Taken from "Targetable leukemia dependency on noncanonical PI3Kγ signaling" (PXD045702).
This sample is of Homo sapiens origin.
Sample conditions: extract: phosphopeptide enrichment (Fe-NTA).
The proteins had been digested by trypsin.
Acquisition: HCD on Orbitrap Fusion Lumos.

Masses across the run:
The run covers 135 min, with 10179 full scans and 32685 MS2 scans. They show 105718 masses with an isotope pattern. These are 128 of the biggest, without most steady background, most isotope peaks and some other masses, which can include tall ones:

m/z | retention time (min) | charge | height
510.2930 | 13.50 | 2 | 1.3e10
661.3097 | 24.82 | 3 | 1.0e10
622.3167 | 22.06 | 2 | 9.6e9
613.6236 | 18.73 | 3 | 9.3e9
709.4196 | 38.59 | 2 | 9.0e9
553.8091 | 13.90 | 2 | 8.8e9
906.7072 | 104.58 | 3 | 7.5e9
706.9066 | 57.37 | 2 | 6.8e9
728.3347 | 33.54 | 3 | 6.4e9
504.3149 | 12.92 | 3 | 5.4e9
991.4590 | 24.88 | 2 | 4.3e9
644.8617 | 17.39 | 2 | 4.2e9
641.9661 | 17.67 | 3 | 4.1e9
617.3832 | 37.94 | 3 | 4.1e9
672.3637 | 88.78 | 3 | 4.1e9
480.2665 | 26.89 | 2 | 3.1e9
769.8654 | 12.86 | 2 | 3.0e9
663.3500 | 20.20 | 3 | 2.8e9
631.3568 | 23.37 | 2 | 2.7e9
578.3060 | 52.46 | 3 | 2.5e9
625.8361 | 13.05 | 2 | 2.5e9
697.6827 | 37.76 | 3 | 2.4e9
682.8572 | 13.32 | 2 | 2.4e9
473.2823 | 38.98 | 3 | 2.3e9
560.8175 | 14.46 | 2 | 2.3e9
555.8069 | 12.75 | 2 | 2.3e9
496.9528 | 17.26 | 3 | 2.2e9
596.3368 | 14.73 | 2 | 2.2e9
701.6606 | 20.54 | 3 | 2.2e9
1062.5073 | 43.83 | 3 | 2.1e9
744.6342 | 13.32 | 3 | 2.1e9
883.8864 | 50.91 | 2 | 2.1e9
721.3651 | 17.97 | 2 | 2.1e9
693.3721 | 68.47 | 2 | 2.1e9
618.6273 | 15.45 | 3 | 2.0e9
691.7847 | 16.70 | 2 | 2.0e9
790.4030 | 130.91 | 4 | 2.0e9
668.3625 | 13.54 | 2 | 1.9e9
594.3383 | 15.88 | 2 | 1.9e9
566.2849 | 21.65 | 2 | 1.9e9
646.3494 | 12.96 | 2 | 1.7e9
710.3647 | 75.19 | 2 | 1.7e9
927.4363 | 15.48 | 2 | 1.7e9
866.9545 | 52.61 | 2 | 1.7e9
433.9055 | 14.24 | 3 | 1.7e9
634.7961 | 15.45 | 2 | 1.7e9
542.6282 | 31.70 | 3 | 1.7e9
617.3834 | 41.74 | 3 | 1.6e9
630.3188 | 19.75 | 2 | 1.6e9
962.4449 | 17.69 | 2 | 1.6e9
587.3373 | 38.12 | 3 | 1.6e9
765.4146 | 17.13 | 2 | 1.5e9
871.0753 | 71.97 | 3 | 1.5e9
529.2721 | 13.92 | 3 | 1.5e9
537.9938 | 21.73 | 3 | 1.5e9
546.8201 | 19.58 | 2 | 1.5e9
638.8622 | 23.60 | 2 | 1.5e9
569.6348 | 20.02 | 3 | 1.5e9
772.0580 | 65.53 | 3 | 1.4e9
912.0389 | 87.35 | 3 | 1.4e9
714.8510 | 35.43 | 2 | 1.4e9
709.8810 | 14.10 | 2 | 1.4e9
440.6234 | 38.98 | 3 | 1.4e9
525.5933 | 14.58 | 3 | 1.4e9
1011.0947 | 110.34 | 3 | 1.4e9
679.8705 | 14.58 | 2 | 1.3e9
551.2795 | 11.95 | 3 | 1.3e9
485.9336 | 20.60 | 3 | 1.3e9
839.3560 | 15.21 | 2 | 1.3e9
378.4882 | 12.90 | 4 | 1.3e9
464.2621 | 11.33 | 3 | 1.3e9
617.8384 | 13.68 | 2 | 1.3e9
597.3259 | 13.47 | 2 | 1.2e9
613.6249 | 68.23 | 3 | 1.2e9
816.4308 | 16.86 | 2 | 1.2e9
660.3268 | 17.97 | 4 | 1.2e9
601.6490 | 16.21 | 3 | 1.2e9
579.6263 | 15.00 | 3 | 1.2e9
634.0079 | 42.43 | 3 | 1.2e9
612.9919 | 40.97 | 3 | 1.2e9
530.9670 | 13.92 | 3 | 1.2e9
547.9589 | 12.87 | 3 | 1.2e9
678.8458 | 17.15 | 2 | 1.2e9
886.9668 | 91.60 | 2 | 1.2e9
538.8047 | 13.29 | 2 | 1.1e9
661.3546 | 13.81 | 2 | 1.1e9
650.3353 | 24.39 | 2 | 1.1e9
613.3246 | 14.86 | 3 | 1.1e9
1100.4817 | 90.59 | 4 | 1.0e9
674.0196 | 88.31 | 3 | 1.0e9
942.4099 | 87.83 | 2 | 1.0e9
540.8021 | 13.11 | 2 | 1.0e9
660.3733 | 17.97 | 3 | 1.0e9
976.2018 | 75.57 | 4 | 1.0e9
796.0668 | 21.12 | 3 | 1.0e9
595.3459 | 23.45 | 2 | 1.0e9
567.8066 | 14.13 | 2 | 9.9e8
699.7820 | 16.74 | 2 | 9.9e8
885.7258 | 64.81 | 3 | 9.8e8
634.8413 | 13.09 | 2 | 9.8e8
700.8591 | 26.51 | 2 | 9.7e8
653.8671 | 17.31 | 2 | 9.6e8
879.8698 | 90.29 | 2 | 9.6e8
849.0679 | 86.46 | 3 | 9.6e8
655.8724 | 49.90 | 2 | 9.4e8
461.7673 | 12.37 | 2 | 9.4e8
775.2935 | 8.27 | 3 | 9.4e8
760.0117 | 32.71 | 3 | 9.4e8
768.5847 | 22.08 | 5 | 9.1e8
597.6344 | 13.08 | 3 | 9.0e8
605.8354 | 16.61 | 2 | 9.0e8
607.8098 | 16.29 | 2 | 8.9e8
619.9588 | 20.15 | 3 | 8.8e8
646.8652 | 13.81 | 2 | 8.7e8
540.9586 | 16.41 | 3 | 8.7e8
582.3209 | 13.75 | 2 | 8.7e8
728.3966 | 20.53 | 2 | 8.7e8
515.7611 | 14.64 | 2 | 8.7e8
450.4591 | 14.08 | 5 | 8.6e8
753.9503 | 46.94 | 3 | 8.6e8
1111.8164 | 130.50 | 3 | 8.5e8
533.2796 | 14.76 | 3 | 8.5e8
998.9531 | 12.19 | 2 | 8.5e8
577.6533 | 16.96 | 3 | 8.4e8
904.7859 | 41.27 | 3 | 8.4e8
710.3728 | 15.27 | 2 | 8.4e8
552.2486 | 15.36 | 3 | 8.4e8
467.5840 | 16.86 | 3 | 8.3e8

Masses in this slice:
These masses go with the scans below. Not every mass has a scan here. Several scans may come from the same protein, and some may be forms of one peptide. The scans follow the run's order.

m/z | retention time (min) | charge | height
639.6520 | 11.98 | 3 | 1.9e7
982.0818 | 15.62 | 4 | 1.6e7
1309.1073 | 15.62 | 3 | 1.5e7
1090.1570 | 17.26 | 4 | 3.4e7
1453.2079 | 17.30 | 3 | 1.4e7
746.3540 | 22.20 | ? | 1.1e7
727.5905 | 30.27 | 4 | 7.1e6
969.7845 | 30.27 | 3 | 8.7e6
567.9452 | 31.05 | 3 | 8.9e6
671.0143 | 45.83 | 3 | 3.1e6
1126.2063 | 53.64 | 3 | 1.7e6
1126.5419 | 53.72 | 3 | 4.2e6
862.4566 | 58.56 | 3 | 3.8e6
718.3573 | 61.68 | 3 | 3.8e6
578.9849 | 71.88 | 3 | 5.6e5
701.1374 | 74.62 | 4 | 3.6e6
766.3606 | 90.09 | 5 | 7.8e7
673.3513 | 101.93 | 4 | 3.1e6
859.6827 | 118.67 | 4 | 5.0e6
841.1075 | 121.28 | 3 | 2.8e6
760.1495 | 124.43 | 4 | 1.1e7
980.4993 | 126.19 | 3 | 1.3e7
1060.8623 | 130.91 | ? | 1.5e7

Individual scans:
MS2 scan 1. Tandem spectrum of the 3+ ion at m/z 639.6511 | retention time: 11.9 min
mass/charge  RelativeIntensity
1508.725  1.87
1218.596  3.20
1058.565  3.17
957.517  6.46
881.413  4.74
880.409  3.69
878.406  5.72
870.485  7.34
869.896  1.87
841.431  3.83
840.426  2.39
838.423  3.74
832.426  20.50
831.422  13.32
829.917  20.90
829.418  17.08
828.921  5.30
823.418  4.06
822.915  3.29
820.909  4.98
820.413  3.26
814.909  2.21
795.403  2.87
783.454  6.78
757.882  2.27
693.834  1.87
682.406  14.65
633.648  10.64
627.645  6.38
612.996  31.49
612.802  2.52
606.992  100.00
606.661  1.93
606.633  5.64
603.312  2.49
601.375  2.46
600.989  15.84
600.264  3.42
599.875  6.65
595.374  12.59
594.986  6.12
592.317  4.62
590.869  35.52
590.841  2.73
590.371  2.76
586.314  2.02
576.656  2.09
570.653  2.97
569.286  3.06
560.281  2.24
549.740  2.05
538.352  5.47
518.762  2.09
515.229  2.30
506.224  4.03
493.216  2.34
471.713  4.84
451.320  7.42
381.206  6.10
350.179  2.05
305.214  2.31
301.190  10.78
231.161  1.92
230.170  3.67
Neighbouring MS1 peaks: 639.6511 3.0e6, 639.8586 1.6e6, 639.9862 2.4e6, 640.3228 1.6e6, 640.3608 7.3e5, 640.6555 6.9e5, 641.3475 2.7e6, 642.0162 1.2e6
Proposed sequence: [TMTpro]-RAS[Phospho]C[Carbamidomethyl]TSSTSGSK[TMTpro], probability 99%
Peak assignments: b1(2+) 231.161 | b3-H3PO4(2+) 301.190 | cleaved tag 305.214 | b3(2+) 350.179 | b4-H3PO4(2+) 381.206 | y1 451.320 | b5-H2O(2+) 471.713 | b6-H2O(2+) 515.229 | b7-H3PO4(2+) 518.762 | y2 538.352 | b8-H3PO4(2+) 569.286 | y3 595.374 | b3-H3PO4 601.375 | parent-H3PO4(3+) 606.992 | b9-H3PO4(2+) 612.802 | parent-H2O(3+) 633.648 | y4 682.406 | y5 783.454 | y6 870.485 | y7 957.517 | y8 1058.565 | y9 1218.596

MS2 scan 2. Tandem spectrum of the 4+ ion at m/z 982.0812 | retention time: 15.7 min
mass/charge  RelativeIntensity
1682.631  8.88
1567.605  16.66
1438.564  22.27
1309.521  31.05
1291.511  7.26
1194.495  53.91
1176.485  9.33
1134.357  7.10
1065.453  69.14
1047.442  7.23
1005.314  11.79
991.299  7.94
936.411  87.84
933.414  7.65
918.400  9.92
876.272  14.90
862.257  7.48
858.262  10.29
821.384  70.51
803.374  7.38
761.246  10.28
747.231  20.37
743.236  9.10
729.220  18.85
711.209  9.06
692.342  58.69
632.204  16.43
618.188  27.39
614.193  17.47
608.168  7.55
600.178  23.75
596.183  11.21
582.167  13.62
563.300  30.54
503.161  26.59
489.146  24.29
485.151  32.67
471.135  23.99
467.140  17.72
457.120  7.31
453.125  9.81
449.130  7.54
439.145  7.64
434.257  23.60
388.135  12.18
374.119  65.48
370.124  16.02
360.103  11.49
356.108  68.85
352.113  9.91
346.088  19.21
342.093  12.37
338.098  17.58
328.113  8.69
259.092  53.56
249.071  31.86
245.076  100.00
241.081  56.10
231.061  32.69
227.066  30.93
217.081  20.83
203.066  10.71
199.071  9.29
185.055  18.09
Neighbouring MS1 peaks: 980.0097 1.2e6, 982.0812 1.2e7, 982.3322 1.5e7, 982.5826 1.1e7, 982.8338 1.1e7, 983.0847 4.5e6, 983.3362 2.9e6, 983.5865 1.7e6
Proposed sequence: [TMTpro]-EEEEDEEDEEDEEEEEDEEDEDEEEDDDD, probability 90%
Peak assignments: y2-H2O 231.061 | y2 249.071 | int. DED-H2O 342.093 | y3-H2O 346.088 | int. EED-H2O 356.108 | int. DED 360.103 | int. EEE-H2O 370.124 | int. EED 374.119 | int. EEE 388.135 | b1 434.257 | int. DEED 489.146 | int. EEED 503.161 | b2 563.300 | y5 608.168 | b3 692.342 | b4-H2O 803.374 | b4 821.384 | b5-H2O 918.400 | b5 936.411 | b6-H2O 1047.442 | b6 1065.453 | b7-H2O 1176.485 | b7 1194.495 | b8-H2O 1291.511 | b8 1309.521 | b9 1438.564 | b10 1567.605 | b11 1682.631

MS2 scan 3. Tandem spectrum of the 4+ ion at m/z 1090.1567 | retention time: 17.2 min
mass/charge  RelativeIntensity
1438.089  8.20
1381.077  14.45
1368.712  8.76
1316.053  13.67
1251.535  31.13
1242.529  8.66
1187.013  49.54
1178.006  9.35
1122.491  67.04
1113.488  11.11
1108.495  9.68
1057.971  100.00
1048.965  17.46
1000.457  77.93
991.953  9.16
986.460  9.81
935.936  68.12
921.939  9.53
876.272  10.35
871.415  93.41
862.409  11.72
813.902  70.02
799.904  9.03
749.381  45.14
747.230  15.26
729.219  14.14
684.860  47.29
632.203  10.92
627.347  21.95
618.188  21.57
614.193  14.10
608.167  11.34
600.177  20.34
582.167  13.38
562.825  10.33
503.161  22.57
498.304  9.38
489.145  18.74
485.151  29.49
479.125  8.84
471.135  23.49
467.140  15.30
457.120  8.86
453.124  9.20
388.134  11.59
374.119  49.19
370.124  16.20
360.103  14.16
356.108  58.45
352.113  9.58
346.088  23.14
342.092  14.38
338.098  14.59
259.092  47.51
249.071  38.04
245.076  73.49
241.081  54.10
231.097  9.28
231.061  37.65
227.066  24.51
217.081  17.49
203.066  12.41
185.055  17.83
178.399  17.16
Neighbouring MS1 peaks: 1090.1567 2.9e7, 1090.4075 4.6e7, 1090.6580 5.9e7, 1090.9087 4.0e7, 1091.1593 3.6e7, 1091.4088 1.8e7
Against scan 2, this peptide measures about 432.30 Da heavier. The peaks in common include that scan's y2 and y5. Shifted by that mass: scan 2's b5 to 1368.712 (b6 here).
Proposed sequence: [TMTpro]-K[TMTpro]EEEEDEEDEEDEEEEEDEEDEDEEEDDDD, probability 99%
Peak assignments: int. ED-CO 217.081 | int. ED-H2O 227.066 | y2-H2O 231.061 | int. EE-CO 231.097 | int. EE-H2O 241.081 | int. ED 245.076 | y2 249.071 | int. EE 259.092 | int. DED-H2O 342.092 | y3-H2O 346.088 | int. EED-H2O 356.108 | int. DED 360.103 | int. EEE-H2O 370.124 | int. EED 374.119 | int. EEE 388.134 | y4 479.125 | int. DEED 489.145 | b3(2+) 498.304 | int. EEED 503.161 | b4(2+) 562.825 | y5 608.167 | b5(2+) 627.347 | b6(2+) 684.860 | b7(2+) 749.381 | b8(2+) 813.902 | b9-H2O(2+) 862.409 | b9(2+) 871.415 | b10(2+) 935.936 | b11-NH3(2+) 991.953 | b11(2+) 1000.457 | b12-H2O(2+) 1048.965 | b12(2+) 1057.971 | b13-H2O(2+) 1113.488 | b13(2+) 1122.491 | b14-H2O(2+) 1178.006 | b14(2+) 1187.013 | b15-H2O(2+) 1242.529 | b15(2+) 1251.535 | b16(2+) 1316.053 | b6 1368.712 | b18(2+) 1438.089

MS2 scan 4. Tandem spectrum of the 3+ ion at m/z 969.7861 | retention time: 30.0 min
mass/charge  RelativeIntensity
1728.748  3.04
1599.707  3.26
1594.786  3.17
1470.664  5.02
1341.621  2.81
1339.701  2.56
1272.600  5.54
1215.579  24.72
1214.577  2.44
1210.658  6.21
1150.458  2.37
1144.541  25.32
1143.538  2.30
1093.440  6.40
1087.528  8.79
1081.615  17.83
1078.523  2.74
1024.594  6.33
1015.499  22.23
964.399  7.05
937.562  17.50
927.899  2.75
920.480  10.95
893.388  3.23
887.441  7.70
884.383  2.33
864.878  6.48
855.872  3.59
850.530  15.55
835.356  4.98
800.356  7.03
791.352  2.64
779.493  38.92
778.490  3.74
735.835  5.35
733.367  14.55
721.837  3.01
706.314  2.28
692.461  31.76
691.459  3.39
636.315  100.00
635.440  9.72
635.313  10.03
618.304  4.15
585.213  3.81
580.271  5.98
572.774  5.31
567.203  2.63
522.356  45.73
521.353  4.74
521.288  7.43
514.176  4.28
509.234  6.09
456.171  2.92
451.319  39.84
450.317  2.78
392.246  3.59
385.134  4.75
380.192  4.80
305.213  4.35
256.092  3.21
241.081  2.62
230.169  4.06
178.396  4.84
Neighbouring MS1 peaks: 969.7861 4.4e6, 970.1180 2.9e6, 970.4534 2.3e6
Proposed sequence: [TMTpro]-SEDPPGQEAGS[Phospho]EEEGSSASGLAK[TMTpro], probability 99%
Peak assignments: cleaved tag 305.213 | int. PPGQ 380.192 | b1 392.246 | y1 451.319 | int. PPGQE 509.234 | b2 521.288 | y2 522.356 | int. PPGQEA 580.271 | b3-H2O 618.304 | y3 635.440 | b3 636.315 | y4 692.461 | b4 733.367 | y5 779.493 | y6 850.530 | b6 887.441 | y7 937.562 | b7 1015.499 | y8 1024.594 | y9 1081.615 | y20-H3PO4(2+) 1087.528 | b8 1144.541 | y10 1210.658 | b9 1215.579 | b10 1272.600 | y11 1339.701 | b11-H3PO4 1341.621 | b12-H3PO4 1470.664 | y14-H3PO4 1594.786 | b13-H3PO4 1599.707 | b14-H3PO4 1728.748

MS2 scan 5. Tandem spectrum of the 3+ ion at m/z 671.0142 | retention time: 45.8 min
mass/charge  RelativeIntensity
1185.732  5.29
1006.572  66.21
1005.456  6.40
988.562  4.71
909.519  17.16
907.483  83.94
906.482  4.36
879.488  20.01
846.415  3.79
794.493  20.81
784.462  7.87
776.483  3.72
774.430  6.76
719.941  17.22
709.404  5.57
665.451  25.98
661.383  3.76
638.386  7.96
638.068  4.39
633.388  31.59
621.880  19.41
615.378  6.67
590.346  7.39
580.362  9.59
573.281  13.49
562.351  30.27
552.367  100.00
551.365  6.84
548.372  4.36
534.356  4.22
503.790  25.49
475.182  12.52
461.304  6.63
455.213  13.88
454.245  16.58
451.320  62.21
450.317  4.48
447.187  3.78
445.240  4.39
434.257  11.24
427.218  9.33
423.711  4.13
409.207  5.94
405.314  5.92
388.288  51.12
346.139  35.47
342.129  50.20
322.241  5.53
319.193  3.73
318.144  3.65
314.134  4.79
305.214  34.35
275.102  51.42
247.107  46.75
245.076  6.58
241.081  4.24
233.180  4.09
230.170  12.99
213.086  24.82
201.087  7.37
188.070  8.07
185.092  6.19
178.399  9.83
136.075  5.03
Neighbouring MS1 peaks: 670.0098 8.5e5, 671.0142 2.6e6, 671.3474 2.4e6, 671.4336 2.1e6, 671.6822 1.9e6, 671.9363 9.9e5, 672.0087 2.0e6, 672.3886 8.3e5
Proposed sequence: [Acetyl]-S[Phospho]YAEK[TMTpro]PDEITK[TMTpro], probability 99%
Peak assignments: immonium Y 136.075 | int. PD-CO 185.092 | int. AE 201.087 | int. PD 213.086 | int. DE 245.076 | b2-H3PO4 275.102 | cleaved tag 305.214 | int. PDE 342.129 | b3-H3PO4 346.139 | y1 451.320 | b5-H3PO4(2+) 454.245 | int. PDEI 455.213 | b4-H3PO4 475.182 | y6(2+) 503.790 | y2-H2O 534.356 | y2 552.367 | int. EK[TMTpro] 562.351 | int. AEK[TMTpro]-H2O 615.378 | int. AEK[TMTpro] 633.388 | y3 665.451 | y7(2+) 719.941 | int. EK[TMTpro]PD 774.430 | y4-H2O 776.483 | y8(2+) 784.462 | y4 794.493 | b5-H3PO4 907.483 | y5 909.519 | y6-H2O 988.562 | b5 1005.456 | y6 1006.572

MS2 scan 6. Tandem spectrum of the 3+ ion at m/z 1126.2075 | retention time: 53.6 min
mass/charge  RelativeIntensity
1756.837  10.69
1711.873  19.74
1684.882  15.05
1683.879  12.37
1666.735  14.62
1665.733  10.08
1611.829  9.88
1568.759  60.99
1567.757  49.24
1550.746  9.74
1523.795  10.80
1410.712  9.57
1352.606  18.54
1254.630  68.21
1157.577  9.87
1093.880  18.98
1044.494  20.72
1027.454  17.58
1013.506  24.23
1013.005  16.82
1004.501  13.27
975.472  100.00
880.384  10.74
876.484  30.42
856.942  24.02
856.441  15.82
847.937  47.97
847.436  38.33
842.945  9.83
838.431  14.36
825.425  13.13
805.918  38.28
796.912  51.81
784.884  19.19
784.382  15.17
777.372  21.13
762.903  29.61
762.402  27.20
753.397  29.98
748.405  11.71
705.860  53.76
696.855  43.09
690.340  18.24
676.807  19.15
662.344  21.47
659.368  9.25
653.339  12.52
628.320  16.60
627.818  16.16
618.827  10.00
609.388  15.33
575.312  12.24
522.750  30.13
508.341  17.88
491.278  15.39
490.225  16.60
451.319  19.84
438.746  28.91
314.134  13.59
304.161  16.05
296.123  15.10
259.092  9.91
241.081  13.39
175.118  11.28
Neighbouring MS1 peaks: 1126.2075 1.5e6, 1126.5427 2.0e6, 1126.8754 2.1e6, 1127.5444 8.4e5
Proposed sequence: [TMTpro]-RNSVDTATSSSLSTPSEPLS[Phospho]PTSSLGEER, probability 98%
Peak assignments: y1 175.118 | int. EE-H2O 241.081 | int. EE 259.092 | int. PSE-H2O 296.123 | y2 304.161 | int. PSE 314.134 | b5(2+) 438.746 | y4 490.225 | y10-H3PO4(2+) 522.750 | b8(2+) 575.312 | b9(2+) 618.827 | y12-H3PO4(2+) 627.818 | y12-H3PO4(2+) M+1 628.320 | b10-H2O(2+) 653.339 | b10(2+) 662.344 | y12(2+) 676.807 | y6 690.340 | b11-H2O(2+) 696.855 | b11(2+) 705.860 | b12-H2O(2+) 753.397 | b12(2+) 762.402 | b12(2+) M+1 762.903 | y7 777.372 | y15-H3PO4(2+) 784.382 | y15-H3PO4(2+) M+1 784.884 | b13-H2O(2+) 796.912 | b13(2+) 805.918 | b14-H2O(2+) 847.436 | b14-H2O(2+) M+1 847.937 | b14(2+) 856.441 | b14(2+) M+1 856.942 | b5 876.484 | y9 975.472 | b17(2+) 1013.005 | b17(2+) M+1 1013.506 | y10-H3PO4 1044.494 | y11-H3PO4 1157.577 | y12-H3PO4 1254.630 | y12 1352.606 | b11 1410.712 | b12 1523.795 | y15-H3PO4 1567.757 | y15-H3PO4 M+1 1568.759 | y15 1665.733 | y15 M+1 1666.735 | a14 1683.879 | a14 M+1 1684.882 | b14 1711.873

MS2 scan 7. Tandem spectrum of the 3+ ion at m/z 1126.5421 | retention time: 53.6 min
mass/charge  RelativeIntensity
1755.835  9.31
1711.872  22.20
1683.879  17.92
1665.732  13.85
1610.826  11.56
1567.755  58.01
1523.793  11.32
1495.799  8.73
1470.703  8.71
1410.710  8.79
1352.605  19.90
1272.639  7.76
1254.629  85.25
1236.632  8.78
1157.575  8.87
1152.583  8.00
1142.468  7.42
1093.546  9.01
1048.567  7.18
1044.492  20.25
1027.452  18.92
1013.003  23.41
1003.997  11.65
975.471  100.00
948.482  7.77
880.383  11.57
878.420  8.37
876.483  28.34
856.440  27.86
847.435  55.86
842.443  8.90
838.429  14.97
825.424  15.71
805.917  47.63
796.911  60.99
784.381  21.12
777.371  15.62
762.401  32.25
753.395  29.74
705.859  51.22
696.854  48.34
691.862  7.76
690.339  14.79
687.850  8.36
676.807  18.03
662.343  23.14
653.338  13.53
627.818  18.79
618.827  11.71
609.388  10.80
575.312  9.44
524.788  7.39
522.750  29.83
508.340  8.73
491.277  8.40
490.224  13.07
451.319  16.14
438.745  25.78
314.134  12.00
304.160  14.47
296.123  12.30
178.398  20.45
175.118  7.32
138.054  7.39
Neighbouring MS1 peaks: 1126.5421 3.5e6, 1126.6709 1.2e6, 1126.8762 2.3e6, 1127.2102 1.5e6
Proposed sequence: [TMTpro]-RNSVDTATSSSLSTPSEPLS[Phospho]PTSSLGEER with an M+1 precursor, probability 99%
Peak assignments: y1 175.118 | int. PSE-H2O 296.123 | y2 304.160 | int. PSE 314.134 | b5(2+) 438.745 | y4 490.224 | y10-H3PO4(2+) 522.750 | b7(2+) 524.788 | b8(2+) 575.312 | b9(2+) 618.827 | y12-H3PO4(2+) 627.818 | b10-H2O(2+) 653.338 | b10(2+) 662.343 | y12(2+) 676.807 | y6 690.339 | b11-H2O(2+) 696.854 | b11(2+) 705.859 | b12-H2O(2+) 753.395 | b12(2+) 762.401 | y7 777.371 | y15-H3PO4(2+) 784.381 | b13-H2O(2+) 796.911 | b13(2+) 805.917 | b14-H2O(2+) 847.435 | b14(2+) 856.440 | b5 876.483 | y8 878.420 | b16(2+) 948.482 | y9 975.471 | b17-H2O(2+) 1003.997 | b17(2+) 1013.003 | y10-H3PO4 1044.492 | b7 1048.567 | parent-H3PO4(3+) 1093.546 | y10 1142.468 | b20-H3PO4(2+) 1152.583 | y11-H3PO4 1157.575 | y12-H3PO4 1254.629 | y12 1352.605 | b11 1410.710 | y14-H3PO4 1470.703 | a12 1495.799 | b12 1523.793 | y15-H3PO4 1567.755 | b13 1610.826 | y15 1665.732 | a14 1683.879 | b14 1711.872 | y17-H3PO4 1755.835

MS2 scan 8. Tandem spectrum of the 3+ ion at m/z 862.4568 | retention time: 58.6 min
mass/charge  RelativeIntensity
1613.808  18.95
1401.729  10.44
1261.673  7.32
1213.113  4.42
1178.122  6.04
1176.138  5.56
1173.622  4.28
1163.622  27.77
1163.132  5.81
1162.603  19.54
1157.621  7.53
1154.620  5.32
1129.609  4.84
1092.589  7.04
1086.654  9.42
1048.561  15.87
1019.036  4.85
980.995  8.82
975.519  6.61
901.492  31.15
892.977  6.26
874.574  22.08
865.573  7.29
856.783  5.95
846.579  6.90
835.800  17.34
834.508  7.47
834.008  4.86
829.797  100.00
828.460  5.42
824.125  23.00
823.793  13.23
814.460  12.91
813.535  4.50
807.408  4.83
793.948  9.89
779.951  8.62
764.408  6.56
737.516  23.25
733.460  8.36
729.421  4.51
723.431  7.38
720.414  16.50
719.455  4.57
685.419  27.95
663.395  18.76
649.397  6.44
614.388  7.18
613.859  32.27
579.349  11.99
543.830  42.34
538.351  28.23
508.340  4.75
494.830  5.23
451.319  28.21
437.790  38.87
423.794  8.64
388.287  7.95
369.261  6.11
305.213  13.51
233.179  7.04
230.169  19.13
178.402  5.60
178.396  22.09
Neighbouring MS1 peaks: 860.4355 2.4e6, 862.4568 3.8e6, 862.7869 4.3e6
Proposed sequence: [TMTpro]-K[TMTpro]HPDAS[Phospho]VNFSEFSK[TMTpro], probability 99%
Peak assignments: cleaved tag 305.213 | b1(2+) 369.261 | b2(2+) 437.790 | y1 451.319 | y2 538.351 | b4(2+) 543.830 | b5(2+) 579.349 | b6-H3PO4(2+) 613.859 | b7-H3PO4(2+) 663.395 | y3 685.419 | b8-H3PO4(2+) 720.414 | b1 737.516 | b9-H3PO4(2+) 793.948 | y12-H3PO4(2+) 807.408 | y4 814.460 | parent-H3PO4(3+) 829.797 | a2 846.579 | parent-NH3(3+) 856.783 | b2 874.574 | y5 901.492 | b12-H3PO4(2+) 975.519 | b13-H3PO4(2+) 1019.036 | y6 1048.561 | b4 1086.654 | y7 1162.603 | y8 1261.673 | y10-H3PO4 1401.729 | y12-H3PO4 1613.808

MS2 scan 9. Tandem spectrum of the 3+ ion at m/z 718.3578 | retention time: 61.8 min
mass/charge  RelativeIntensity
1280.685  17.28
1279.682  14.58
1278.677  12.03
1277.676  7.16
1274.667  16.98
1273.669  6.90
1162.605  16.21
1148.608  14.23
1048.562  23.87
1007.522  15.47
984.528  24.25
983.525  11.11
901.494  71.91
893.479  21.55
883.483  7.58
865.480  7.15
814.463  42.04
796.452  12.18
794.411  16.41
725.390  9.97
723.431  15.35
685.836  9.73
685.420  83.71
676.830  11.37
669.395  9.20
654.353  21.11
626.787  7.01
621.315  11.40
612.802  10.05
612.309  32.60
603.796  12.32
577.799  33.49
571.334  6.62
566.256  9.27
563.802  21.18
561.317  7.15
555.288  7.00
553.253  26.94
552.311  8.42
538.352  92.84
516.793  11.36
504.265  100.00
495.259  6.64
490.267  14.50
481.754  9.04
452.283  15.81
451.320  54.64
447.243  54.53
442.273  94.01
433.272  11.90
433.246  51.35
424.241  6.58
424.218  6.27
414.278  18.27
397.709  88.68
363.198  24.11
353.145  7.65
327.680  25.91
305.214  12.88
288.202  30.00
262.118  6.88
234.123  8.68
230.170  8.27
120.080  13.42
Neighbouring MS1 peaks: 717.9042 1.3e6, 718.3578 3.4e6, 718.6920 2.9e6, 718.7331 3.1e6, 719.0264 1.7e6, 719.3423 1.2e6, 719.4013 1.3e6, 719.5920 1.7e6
Compared with scan 8, the neutral mass is about 432.30 Da lighter. Recurring here: that scan's y1, y2, y3, y4, y5, y6 and y7. Moved by the same mass, divided by the ion's charge: that scan's b2 to 442.273 (b1 here), b4 to 654.353 (b3 here), b4(2+) to 327.680 (b3(2+) here), b5(2+) to 363.198 (b4(2+) here).
Proposed sequence: [TMTpro]-HPDAS[Phospho]VNFSEFSK[TMTpro], probability 99%
Peak assignments: immonium F 120.080 | int. NF-CO 234.123 | int. NF 262.118 | cleaved tag 305.214 | b3(2+) 327.680 | b4(2+) 363.198 | b5-H3PO4(2+) 397.709 | a1 414.278 | b1 442.273 | b6-H3PO4(2+) 447.243 | y1 451.320 | b7-H3PO4(2+) 504.265 | y2 538.352 | b7(2+) 553.253 | b8-H3PO4(2+) 577.799 | b9-H3PO4(2+) 621.315 | b8(2+) 626.787 | b3 654.353 | y3 685.420 | b10-H3PO4(2+) 685.836 | b4 725.390 | b5-H3PO4 794.411 | y4-H2O 796.452 | y4 814.463 | y5-H2O 883.483 | b6-H3PO4 893.479 | y5 901.494 | b7-H3PO4 1007.522 | y6 1048.562 | y7 1162.605

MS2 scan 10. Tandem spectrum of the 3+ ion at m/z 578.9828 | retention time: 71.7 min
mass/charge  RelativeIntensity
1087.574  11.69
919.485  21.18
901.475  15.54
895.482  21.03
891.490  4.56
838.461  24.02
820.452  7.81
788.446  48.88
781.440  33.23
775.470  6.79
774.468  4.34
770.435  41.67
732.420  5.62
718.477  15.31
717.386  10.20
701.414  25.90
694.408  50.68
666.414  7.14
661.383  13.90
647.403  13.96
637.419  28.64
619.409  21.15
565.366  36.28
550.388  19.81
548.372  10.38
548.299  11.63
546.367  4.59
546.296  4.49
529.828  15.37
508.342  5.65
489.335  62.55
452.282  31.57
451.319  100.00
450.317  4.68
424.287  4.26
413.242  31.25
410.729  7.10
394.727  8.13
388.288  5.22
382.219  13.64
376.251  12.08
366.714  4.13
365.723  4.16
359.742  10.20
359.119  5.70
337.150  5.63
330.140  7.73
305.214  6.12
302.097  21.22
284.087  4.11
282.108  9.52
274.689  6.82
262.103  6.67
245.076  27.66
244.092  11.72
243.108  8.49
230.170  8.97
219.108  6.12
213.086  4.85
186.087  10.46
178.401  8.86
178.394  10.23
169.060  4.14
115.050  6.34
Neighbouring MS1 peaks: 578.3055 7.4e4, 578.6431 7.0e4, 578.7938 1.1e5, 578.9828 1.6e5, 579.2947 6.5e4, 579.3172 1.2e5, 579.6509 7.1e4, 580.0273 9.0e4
Proposed sequence: [TMTpro]-ALPDSMVS[Phospho]VK[TMTpro], probability 99%
Peak assignments: int. PD 213.086 | cleaved tag 305.214 | y4-H3PO4(2+) 359.742 | b1 376.251 | y1 451.319 | b2 489.335 | y2 550.388 | y3-H3PO4 619.409 | b4 701.414 | y3 717.386 | y4-H3PO4 718.477 | b5-H2O 770.435 | b5 788.446 | a6 891.490 | b6-H2O 901.475 | b6 919.485 | b8-H3PO4 1087.574

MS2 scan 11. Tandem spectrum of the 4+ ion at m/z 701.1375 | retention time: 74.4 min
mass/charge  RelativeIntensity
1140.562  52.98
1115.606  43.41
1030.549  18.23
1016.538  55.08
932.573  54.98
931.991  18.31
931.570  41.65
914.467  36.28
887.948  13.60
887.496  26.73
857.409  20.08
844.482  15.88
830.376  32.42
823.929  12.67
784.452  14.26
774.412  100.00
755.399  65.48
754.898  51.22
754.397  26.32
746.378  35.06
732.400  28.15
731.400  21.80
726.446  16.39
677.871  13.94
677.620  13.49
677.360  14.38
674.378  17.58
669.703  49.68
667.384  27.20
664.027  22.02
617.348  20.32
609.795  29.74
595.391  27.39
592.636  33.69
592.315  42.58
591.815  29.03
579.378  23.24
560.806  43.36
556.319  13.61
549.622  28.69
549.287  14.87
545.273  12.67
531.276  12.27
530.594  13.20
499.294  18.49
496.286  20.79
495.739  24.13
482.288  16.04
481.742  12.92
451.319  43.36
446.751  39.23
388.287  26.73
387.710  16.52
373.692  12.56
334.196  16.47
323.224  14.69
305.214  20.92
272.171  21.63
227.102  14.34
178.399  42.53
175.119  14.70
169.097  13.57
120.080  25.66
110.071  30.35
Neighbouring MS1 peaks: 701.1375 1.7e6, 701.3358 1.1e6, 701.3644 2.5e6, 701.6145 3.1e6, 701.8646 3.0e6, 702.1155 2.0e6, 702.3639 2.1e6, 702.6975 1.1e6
Proposed sequence: not identified

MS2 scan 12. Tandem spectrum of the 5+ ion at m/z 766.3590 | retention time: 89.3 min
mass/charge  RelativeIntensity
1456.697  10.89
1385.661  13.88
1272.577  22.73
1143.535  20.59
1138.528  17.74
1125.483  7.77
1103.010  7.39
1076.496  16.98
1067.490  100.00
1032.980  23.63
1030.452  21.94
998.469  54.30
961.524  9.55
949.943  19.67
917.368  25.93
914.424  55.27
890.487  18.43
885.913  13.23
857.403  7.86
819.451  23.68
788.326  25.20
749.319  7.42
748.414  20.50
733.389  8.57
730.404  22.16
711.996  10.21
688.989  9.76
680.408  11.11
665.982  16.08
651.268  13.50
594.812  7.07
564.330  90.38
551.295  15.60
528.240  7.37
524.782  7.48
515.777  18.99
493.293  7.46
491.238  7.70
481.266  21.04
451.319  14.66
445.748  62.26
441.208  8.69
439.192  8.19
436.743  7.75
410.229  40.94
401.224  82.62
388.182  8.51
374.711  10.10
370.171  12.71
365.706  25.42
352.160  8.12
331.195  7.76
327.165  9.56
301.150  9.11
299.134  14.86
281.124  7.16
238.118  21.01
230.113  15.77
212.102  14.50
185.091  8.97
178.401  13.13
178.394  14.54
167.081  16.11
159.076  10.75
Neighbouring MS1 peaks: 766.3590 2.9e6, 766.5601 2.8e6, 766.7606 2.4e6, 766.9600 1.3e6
Proposed sequence: unassigned

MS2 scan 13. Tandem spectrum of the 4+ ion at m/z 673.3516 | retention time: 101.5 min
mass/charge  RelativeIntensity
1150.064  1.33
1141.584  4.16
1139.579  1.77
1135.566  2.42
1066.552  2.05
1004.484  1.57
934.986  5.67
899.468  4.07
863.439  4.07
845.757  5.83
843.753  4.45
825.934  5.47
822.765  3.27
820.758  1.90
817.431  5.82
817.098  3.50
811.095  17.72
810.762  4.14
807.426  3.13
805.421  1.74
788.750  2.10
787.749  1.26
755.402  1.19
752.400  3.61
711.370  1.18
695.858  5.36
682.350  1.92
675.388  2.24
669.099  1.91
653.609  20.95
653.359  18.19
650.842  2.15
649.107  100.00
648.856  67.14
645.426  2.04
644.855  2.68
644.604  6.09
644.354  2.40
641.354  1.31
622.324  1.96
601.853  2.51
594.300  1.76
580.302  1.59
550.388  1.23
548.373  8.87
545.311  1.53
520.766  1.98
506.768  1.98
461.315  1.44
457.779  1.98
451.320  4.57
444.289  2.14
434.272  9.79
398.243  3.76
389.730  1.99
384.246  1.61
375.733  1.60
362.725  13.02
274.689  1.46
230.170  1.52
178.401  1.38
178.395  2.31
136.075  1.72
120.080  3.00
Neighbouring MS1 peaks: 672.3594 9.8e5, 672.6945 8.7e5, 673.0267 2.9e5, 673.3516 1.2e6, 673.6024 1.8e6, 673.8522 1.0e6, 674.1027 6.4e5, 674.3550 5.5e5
Proposed sequence: [TMTpro]-RPPS[Phospho]AFFLFC[Carbamidomethyl]SEYRPK[TMTpro], probability 99%
Peak assignments: immonium F 120.080 | immonium Y 136.075 | y2(2+) 274.689 | b4-H3PO4(2+) 362.725 | b5-H3PO4(2+) 398.243 | y4(2+) 434.272 | y1 451.320 | b1 461.315 | b6(2+) 520.766 | b7-H3PO4(2+) 545.311 | y2 548.373 | b7(2+) 594.300 | b8-H3PO4(2+) 601.853 | y7(2+) 622.324 | parent-H3PO4(4+) 648.856 | parent-H3PO4(4+) M+1 649.107 | b8(2+) 650.842 | parent-NH3(4+) 669.099 | b9-H3PO4(2+) 675.388 | y8(2+) 695.858 | y9(2+) 752.400 | b10-H3PO4(2+) 755.402 | y10(2+) 825.934 | b12-H3PO4(2+) 863.439 | y11(2+) 899.468 | y12(2+) 934.986 | y15-H3PO4(2+) 1066.552

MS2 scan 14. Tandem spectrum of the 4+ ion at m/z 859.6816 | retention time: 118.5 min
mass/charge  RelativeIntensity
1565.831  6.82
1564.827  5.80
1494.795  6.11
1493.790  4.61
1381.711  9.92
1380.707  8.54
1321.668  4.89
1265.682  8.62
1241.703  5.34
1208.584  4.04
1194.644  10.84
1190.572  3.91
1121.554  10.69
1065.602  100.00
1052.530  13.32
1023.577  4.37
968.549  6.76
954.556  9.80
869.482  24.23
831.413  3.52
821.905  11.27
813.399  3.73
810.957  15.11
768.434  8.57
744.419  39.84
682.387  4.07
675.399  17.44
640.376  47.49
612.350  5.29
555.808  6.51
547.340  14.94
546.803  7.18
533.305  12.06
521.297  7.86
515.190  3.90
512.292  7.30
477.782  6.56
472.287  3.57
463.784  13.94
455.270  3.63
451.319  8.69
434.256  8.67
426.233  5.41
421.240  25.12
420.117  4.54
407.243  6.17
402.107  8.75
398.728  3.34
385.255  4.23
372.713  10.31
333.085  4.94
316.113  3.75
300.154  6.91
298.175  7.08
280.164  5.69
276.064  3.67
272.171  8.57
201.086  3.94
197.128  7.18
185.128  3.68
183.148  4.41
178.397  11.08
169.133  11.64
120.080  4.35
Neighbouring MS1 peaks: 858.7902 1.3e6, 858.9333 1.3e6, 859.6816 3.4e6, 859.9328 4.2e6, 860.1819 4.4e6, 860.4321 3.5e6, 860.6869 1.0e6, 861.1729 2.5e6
Proposed sequence: [TMTpro]-EIQS[Phospho]PLSSIC[Carbamidomethyl]DGSIALDAEPVTQPASLPR, probability 99%
Peak assignments: int. PV-CO 169.133 | int. IA 185.128 | int. PV 197.128 | int. AE 201.086 | y2 272.171 | int. C[Carbamidomethyl]D 276.064 | int. PLS-H2O 280.164 | int. PLS 298.175 | int. ALD 300.154 | int. DAE 316.113 | int. C[Carbamidomethyl]DG 333.085 | y3 385.255 | int. C[Carbamidomethyl]DGS 420.117 | int. PVTQ 426.233 | b1 434.256 | y4 472.287 | y10(2+) 533.305 | b2 547.340 | y6 640.376 | b3 675.399 | b4-H3PO4 744.419 | y7 768.434 | y8 869.482 | b6-H3PO4 954.556 | y9 968.549 | b6 1052.530 | y10 1065.602 | b7-H2O 1121.554 | y11 1194.644 | b8-H2O 1208.584 | b9-H3PO4 1241.703 | y12 1265.682 | b9-H2O 1321.668 | y13 1380.707 | y13 M+1 1381.711 | y14 1493.790 | y14 M+1 1494.795 | y15 1564.827 | y15 M+1 1565.831

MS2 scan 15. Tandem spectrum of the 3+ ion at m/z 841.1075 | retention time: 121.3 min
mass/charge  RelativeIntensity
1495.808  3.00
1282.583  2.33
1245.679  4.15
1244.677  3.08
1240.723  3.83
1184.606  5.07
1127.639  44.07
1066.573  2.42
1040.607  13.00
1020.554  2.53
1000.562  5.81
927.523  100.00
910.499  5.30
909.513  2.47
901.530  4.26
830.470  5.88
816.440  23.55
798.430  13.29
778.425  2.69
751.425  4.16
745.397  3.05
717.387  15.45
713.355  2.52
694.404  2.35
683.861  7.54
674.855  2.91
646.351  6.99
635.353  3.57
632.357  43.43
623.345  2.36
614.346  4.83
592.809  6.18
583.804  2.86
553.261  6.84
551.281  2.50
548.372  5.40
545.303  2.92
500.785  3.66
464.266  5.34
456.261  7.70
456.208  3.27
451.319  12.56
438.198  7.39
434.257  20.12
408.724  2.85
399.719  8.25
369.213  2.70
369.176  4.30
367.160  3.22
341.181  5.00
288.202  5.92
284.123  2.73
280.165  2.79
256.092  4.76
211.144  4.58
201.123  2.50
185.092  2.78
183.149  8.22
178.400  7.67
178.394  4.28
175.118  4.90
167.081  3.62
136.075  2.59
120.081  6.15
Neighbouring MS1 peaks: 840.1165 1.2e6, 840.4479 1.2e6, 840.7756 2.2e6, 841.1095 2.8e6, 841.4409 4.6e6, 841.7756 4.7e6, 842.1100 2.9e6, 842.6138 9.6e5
Proposed sequence: [TMTpro]-SLQMT[Phospho]FALPEGPLGNEK[TMTpro] with an M+1 precursor, probability 15% / [TMTpro]-S[Phospho]LQMTFALPEGPLGNEK[TMTpro] with an M+1 precursor, probability 10% / anything else, probability 75%
The fragments leave the site open.
Peak assignments under the best match: immonium F 120.081 | y1 451.319 | y7-H2O(2+) 500.785 | y3 694.404 | y4 751.425 | y7-H2O 1000.562 | y9 1244.677 | y9 M+1 1245.679

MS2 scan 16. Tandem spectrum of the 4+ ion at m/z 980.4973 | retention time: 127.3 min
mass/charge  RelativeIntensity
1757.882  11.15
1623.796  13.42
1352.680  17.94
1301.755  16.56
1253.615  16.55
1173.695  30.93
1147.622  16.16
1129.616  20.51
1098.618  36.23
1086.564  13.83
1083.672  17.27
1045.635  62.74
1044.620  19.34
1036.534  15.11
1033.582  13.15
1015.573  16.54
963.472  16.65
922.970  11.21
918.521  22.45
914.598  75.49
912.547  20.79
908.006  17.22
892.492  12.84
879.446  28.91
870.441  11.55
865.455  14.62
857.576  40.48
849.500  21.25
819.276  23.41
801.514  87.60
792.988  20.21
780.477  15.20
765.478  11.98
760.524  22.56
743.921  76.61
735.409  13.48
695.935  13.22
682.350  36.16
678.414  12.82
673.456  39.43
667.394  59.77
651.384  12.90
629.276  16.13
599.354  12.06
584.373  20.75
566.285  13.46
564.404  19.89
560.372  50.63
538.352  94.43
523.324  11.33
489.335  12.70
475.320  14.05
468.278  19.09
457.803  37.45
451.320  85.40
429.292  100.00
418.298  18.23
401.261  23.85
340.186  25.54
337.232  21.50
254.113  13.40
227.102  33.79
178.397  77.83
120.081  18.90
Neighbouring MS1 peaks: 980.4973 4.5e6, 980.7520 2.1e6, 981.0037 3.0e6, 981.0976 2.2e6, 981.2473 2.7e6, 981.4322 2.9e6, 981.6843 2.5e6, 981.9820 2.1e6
Proposed sequence: [TMTpro]-LAALQLMQQNASQLETPSSLEN[Deamidated]GGPSS[Phospho]LESK[TMTpro] with an M+1 precursor, probability 85% / anything else, probability 15%
Peak assignments: b1 418.298 | y1 451.320 | b2 489.335 | y2 538.352 | b3 560.372 | y7(2+) 566.285 | int. PSSLEN[Deamidated] 629.276 | y3 667.394 | b4 673.456 | y4 780.477 | b5 801.514 | y5-H3PO4 849.500 | b6 914.598 | y7-H3PO4 1033.582 | b7 1045.635 | y9-H3PO4 1147.622 | b8 1173.695 | b9 1301.755

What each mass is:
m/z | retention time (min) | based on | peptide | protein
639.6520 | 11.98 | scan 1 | [TMTpro]-RAS[Phospho]C[Carbamidomethyl]TSSTSGSK[TMTpro] | GYS1
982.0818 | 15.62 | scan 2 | [TMTpro]-EEEEDEEDEEDEEEEEDEEDEDEEEDDDD | HMGB1
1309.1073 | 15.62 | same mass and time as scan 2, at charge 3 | [TMTpro]-EEEEDEEDEEDEEEEEDEEDEDEEEDDDD | HMGB1
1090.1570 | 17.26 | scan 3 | [TMTpro]-K[TMTpro]EEEEDEEDEEDEEEEEDEEDEDEEEDDDD | HMGB1
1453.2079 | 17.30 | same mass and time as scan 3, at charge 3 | [TMTpro]-K[TMTpro]EEEEDEEDEEDEEEEEDEEDEDEEEDDDD | HMGB1
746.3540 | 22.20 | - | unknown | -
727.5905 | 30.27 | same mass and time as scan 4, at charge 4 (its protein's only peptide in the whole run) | [TMTpro]-SEDPPGQEAGS[Phospho]EEEGSSASGLAK[TMTpro] | CLUH (rests on one peptide)
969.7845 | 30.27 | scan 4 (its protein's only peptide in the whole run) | [TMTpro]-SEDPPGQEAGS[Phospho]EEEGSSASGLAK[TMTpro] | CLUH (rests on one peptide)
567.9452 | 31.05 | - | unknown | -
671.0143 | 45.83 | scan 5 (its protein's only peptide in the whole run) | [Acetyl]-S[Phospho]YAEK[TMTpro]PDEITK[TMTpro] | GID8 (rests on one peptide)
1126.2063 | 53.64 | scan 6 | [TMTpro]-RNSVDTATSSSLSTPSEPLS[Phospho]PTSSLGEER | GYS1
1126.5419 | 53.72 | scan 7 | [TMTpro]-RNSVDTATSSSLSTPSEPLS[Phospho]PTSSLGEER with an M+1 precursor | GYS1
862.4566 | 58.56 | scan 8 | [TMTpro]-K[TMTpro]HPDAS[Phospho]VNFSEFSK[TMTpro] | HMGB1
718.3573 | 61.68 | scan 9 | [TMTpro]-HPDAS[Phospho]VNFSEFSK[TMTpro] | HMGB1
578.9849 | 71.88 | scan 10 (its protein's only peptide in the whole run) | [TMTpro]-ALPDSMVS[Phospho]VK[TMTpro] | NBR1 (rests on one peptide)
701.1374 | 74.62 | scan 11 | unknown | -
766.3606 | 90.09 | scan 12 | unknown | -
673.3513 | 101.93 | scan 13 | [TMTpro]-RPPS[Phospho]AFFLFC[Carbamidomethyl]SEYRPK[TMTpro] | HMGB1
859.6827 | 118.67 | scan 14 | [TMTpro]-EIQS[Phospho]PLSSIC[Carbamidomethyl]DGSIALDAEPVTQPASLPR | WDCP
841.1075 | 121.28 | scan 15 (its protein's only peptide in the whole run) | [TMTpro]-SLQMT[Phospho]FALPEGPLGNEK[TMTpro] with an M+1 precursor (only a guess) | NBR1, if the peptide is right (rests on one peptide)
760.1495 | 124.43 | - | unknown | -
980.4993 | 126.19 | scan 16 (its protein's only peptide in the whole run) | [TMTpro]-LAALQLMQQNASQLETPSSLEN[Deamidated]GGPSS[Phospho]LESK[TMTpro] with an M+1 precursor | CLUH (rests on one peptide)
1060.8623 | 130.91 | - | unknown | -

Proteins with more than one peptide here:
- Scans 1, 6 and 7: 2 peptides of Glycogen [starch] synthase, muscle (GYS1, P13807). These scans cover residues 696-736 of its 737 residues.
- Scans 2, 3, 8, 9 and 13: 5 peptides of High mobility group protein B1 (HMGB1, P09429). These scans cover residues 30-43, 97-112 and 185-214 of its 215 residues.
- Scans 4 and 16: 2 peptides of Clustered mitochondria protein homolog (CLUH, O75153). These scans cover residues 623-676 of its 1309 residues.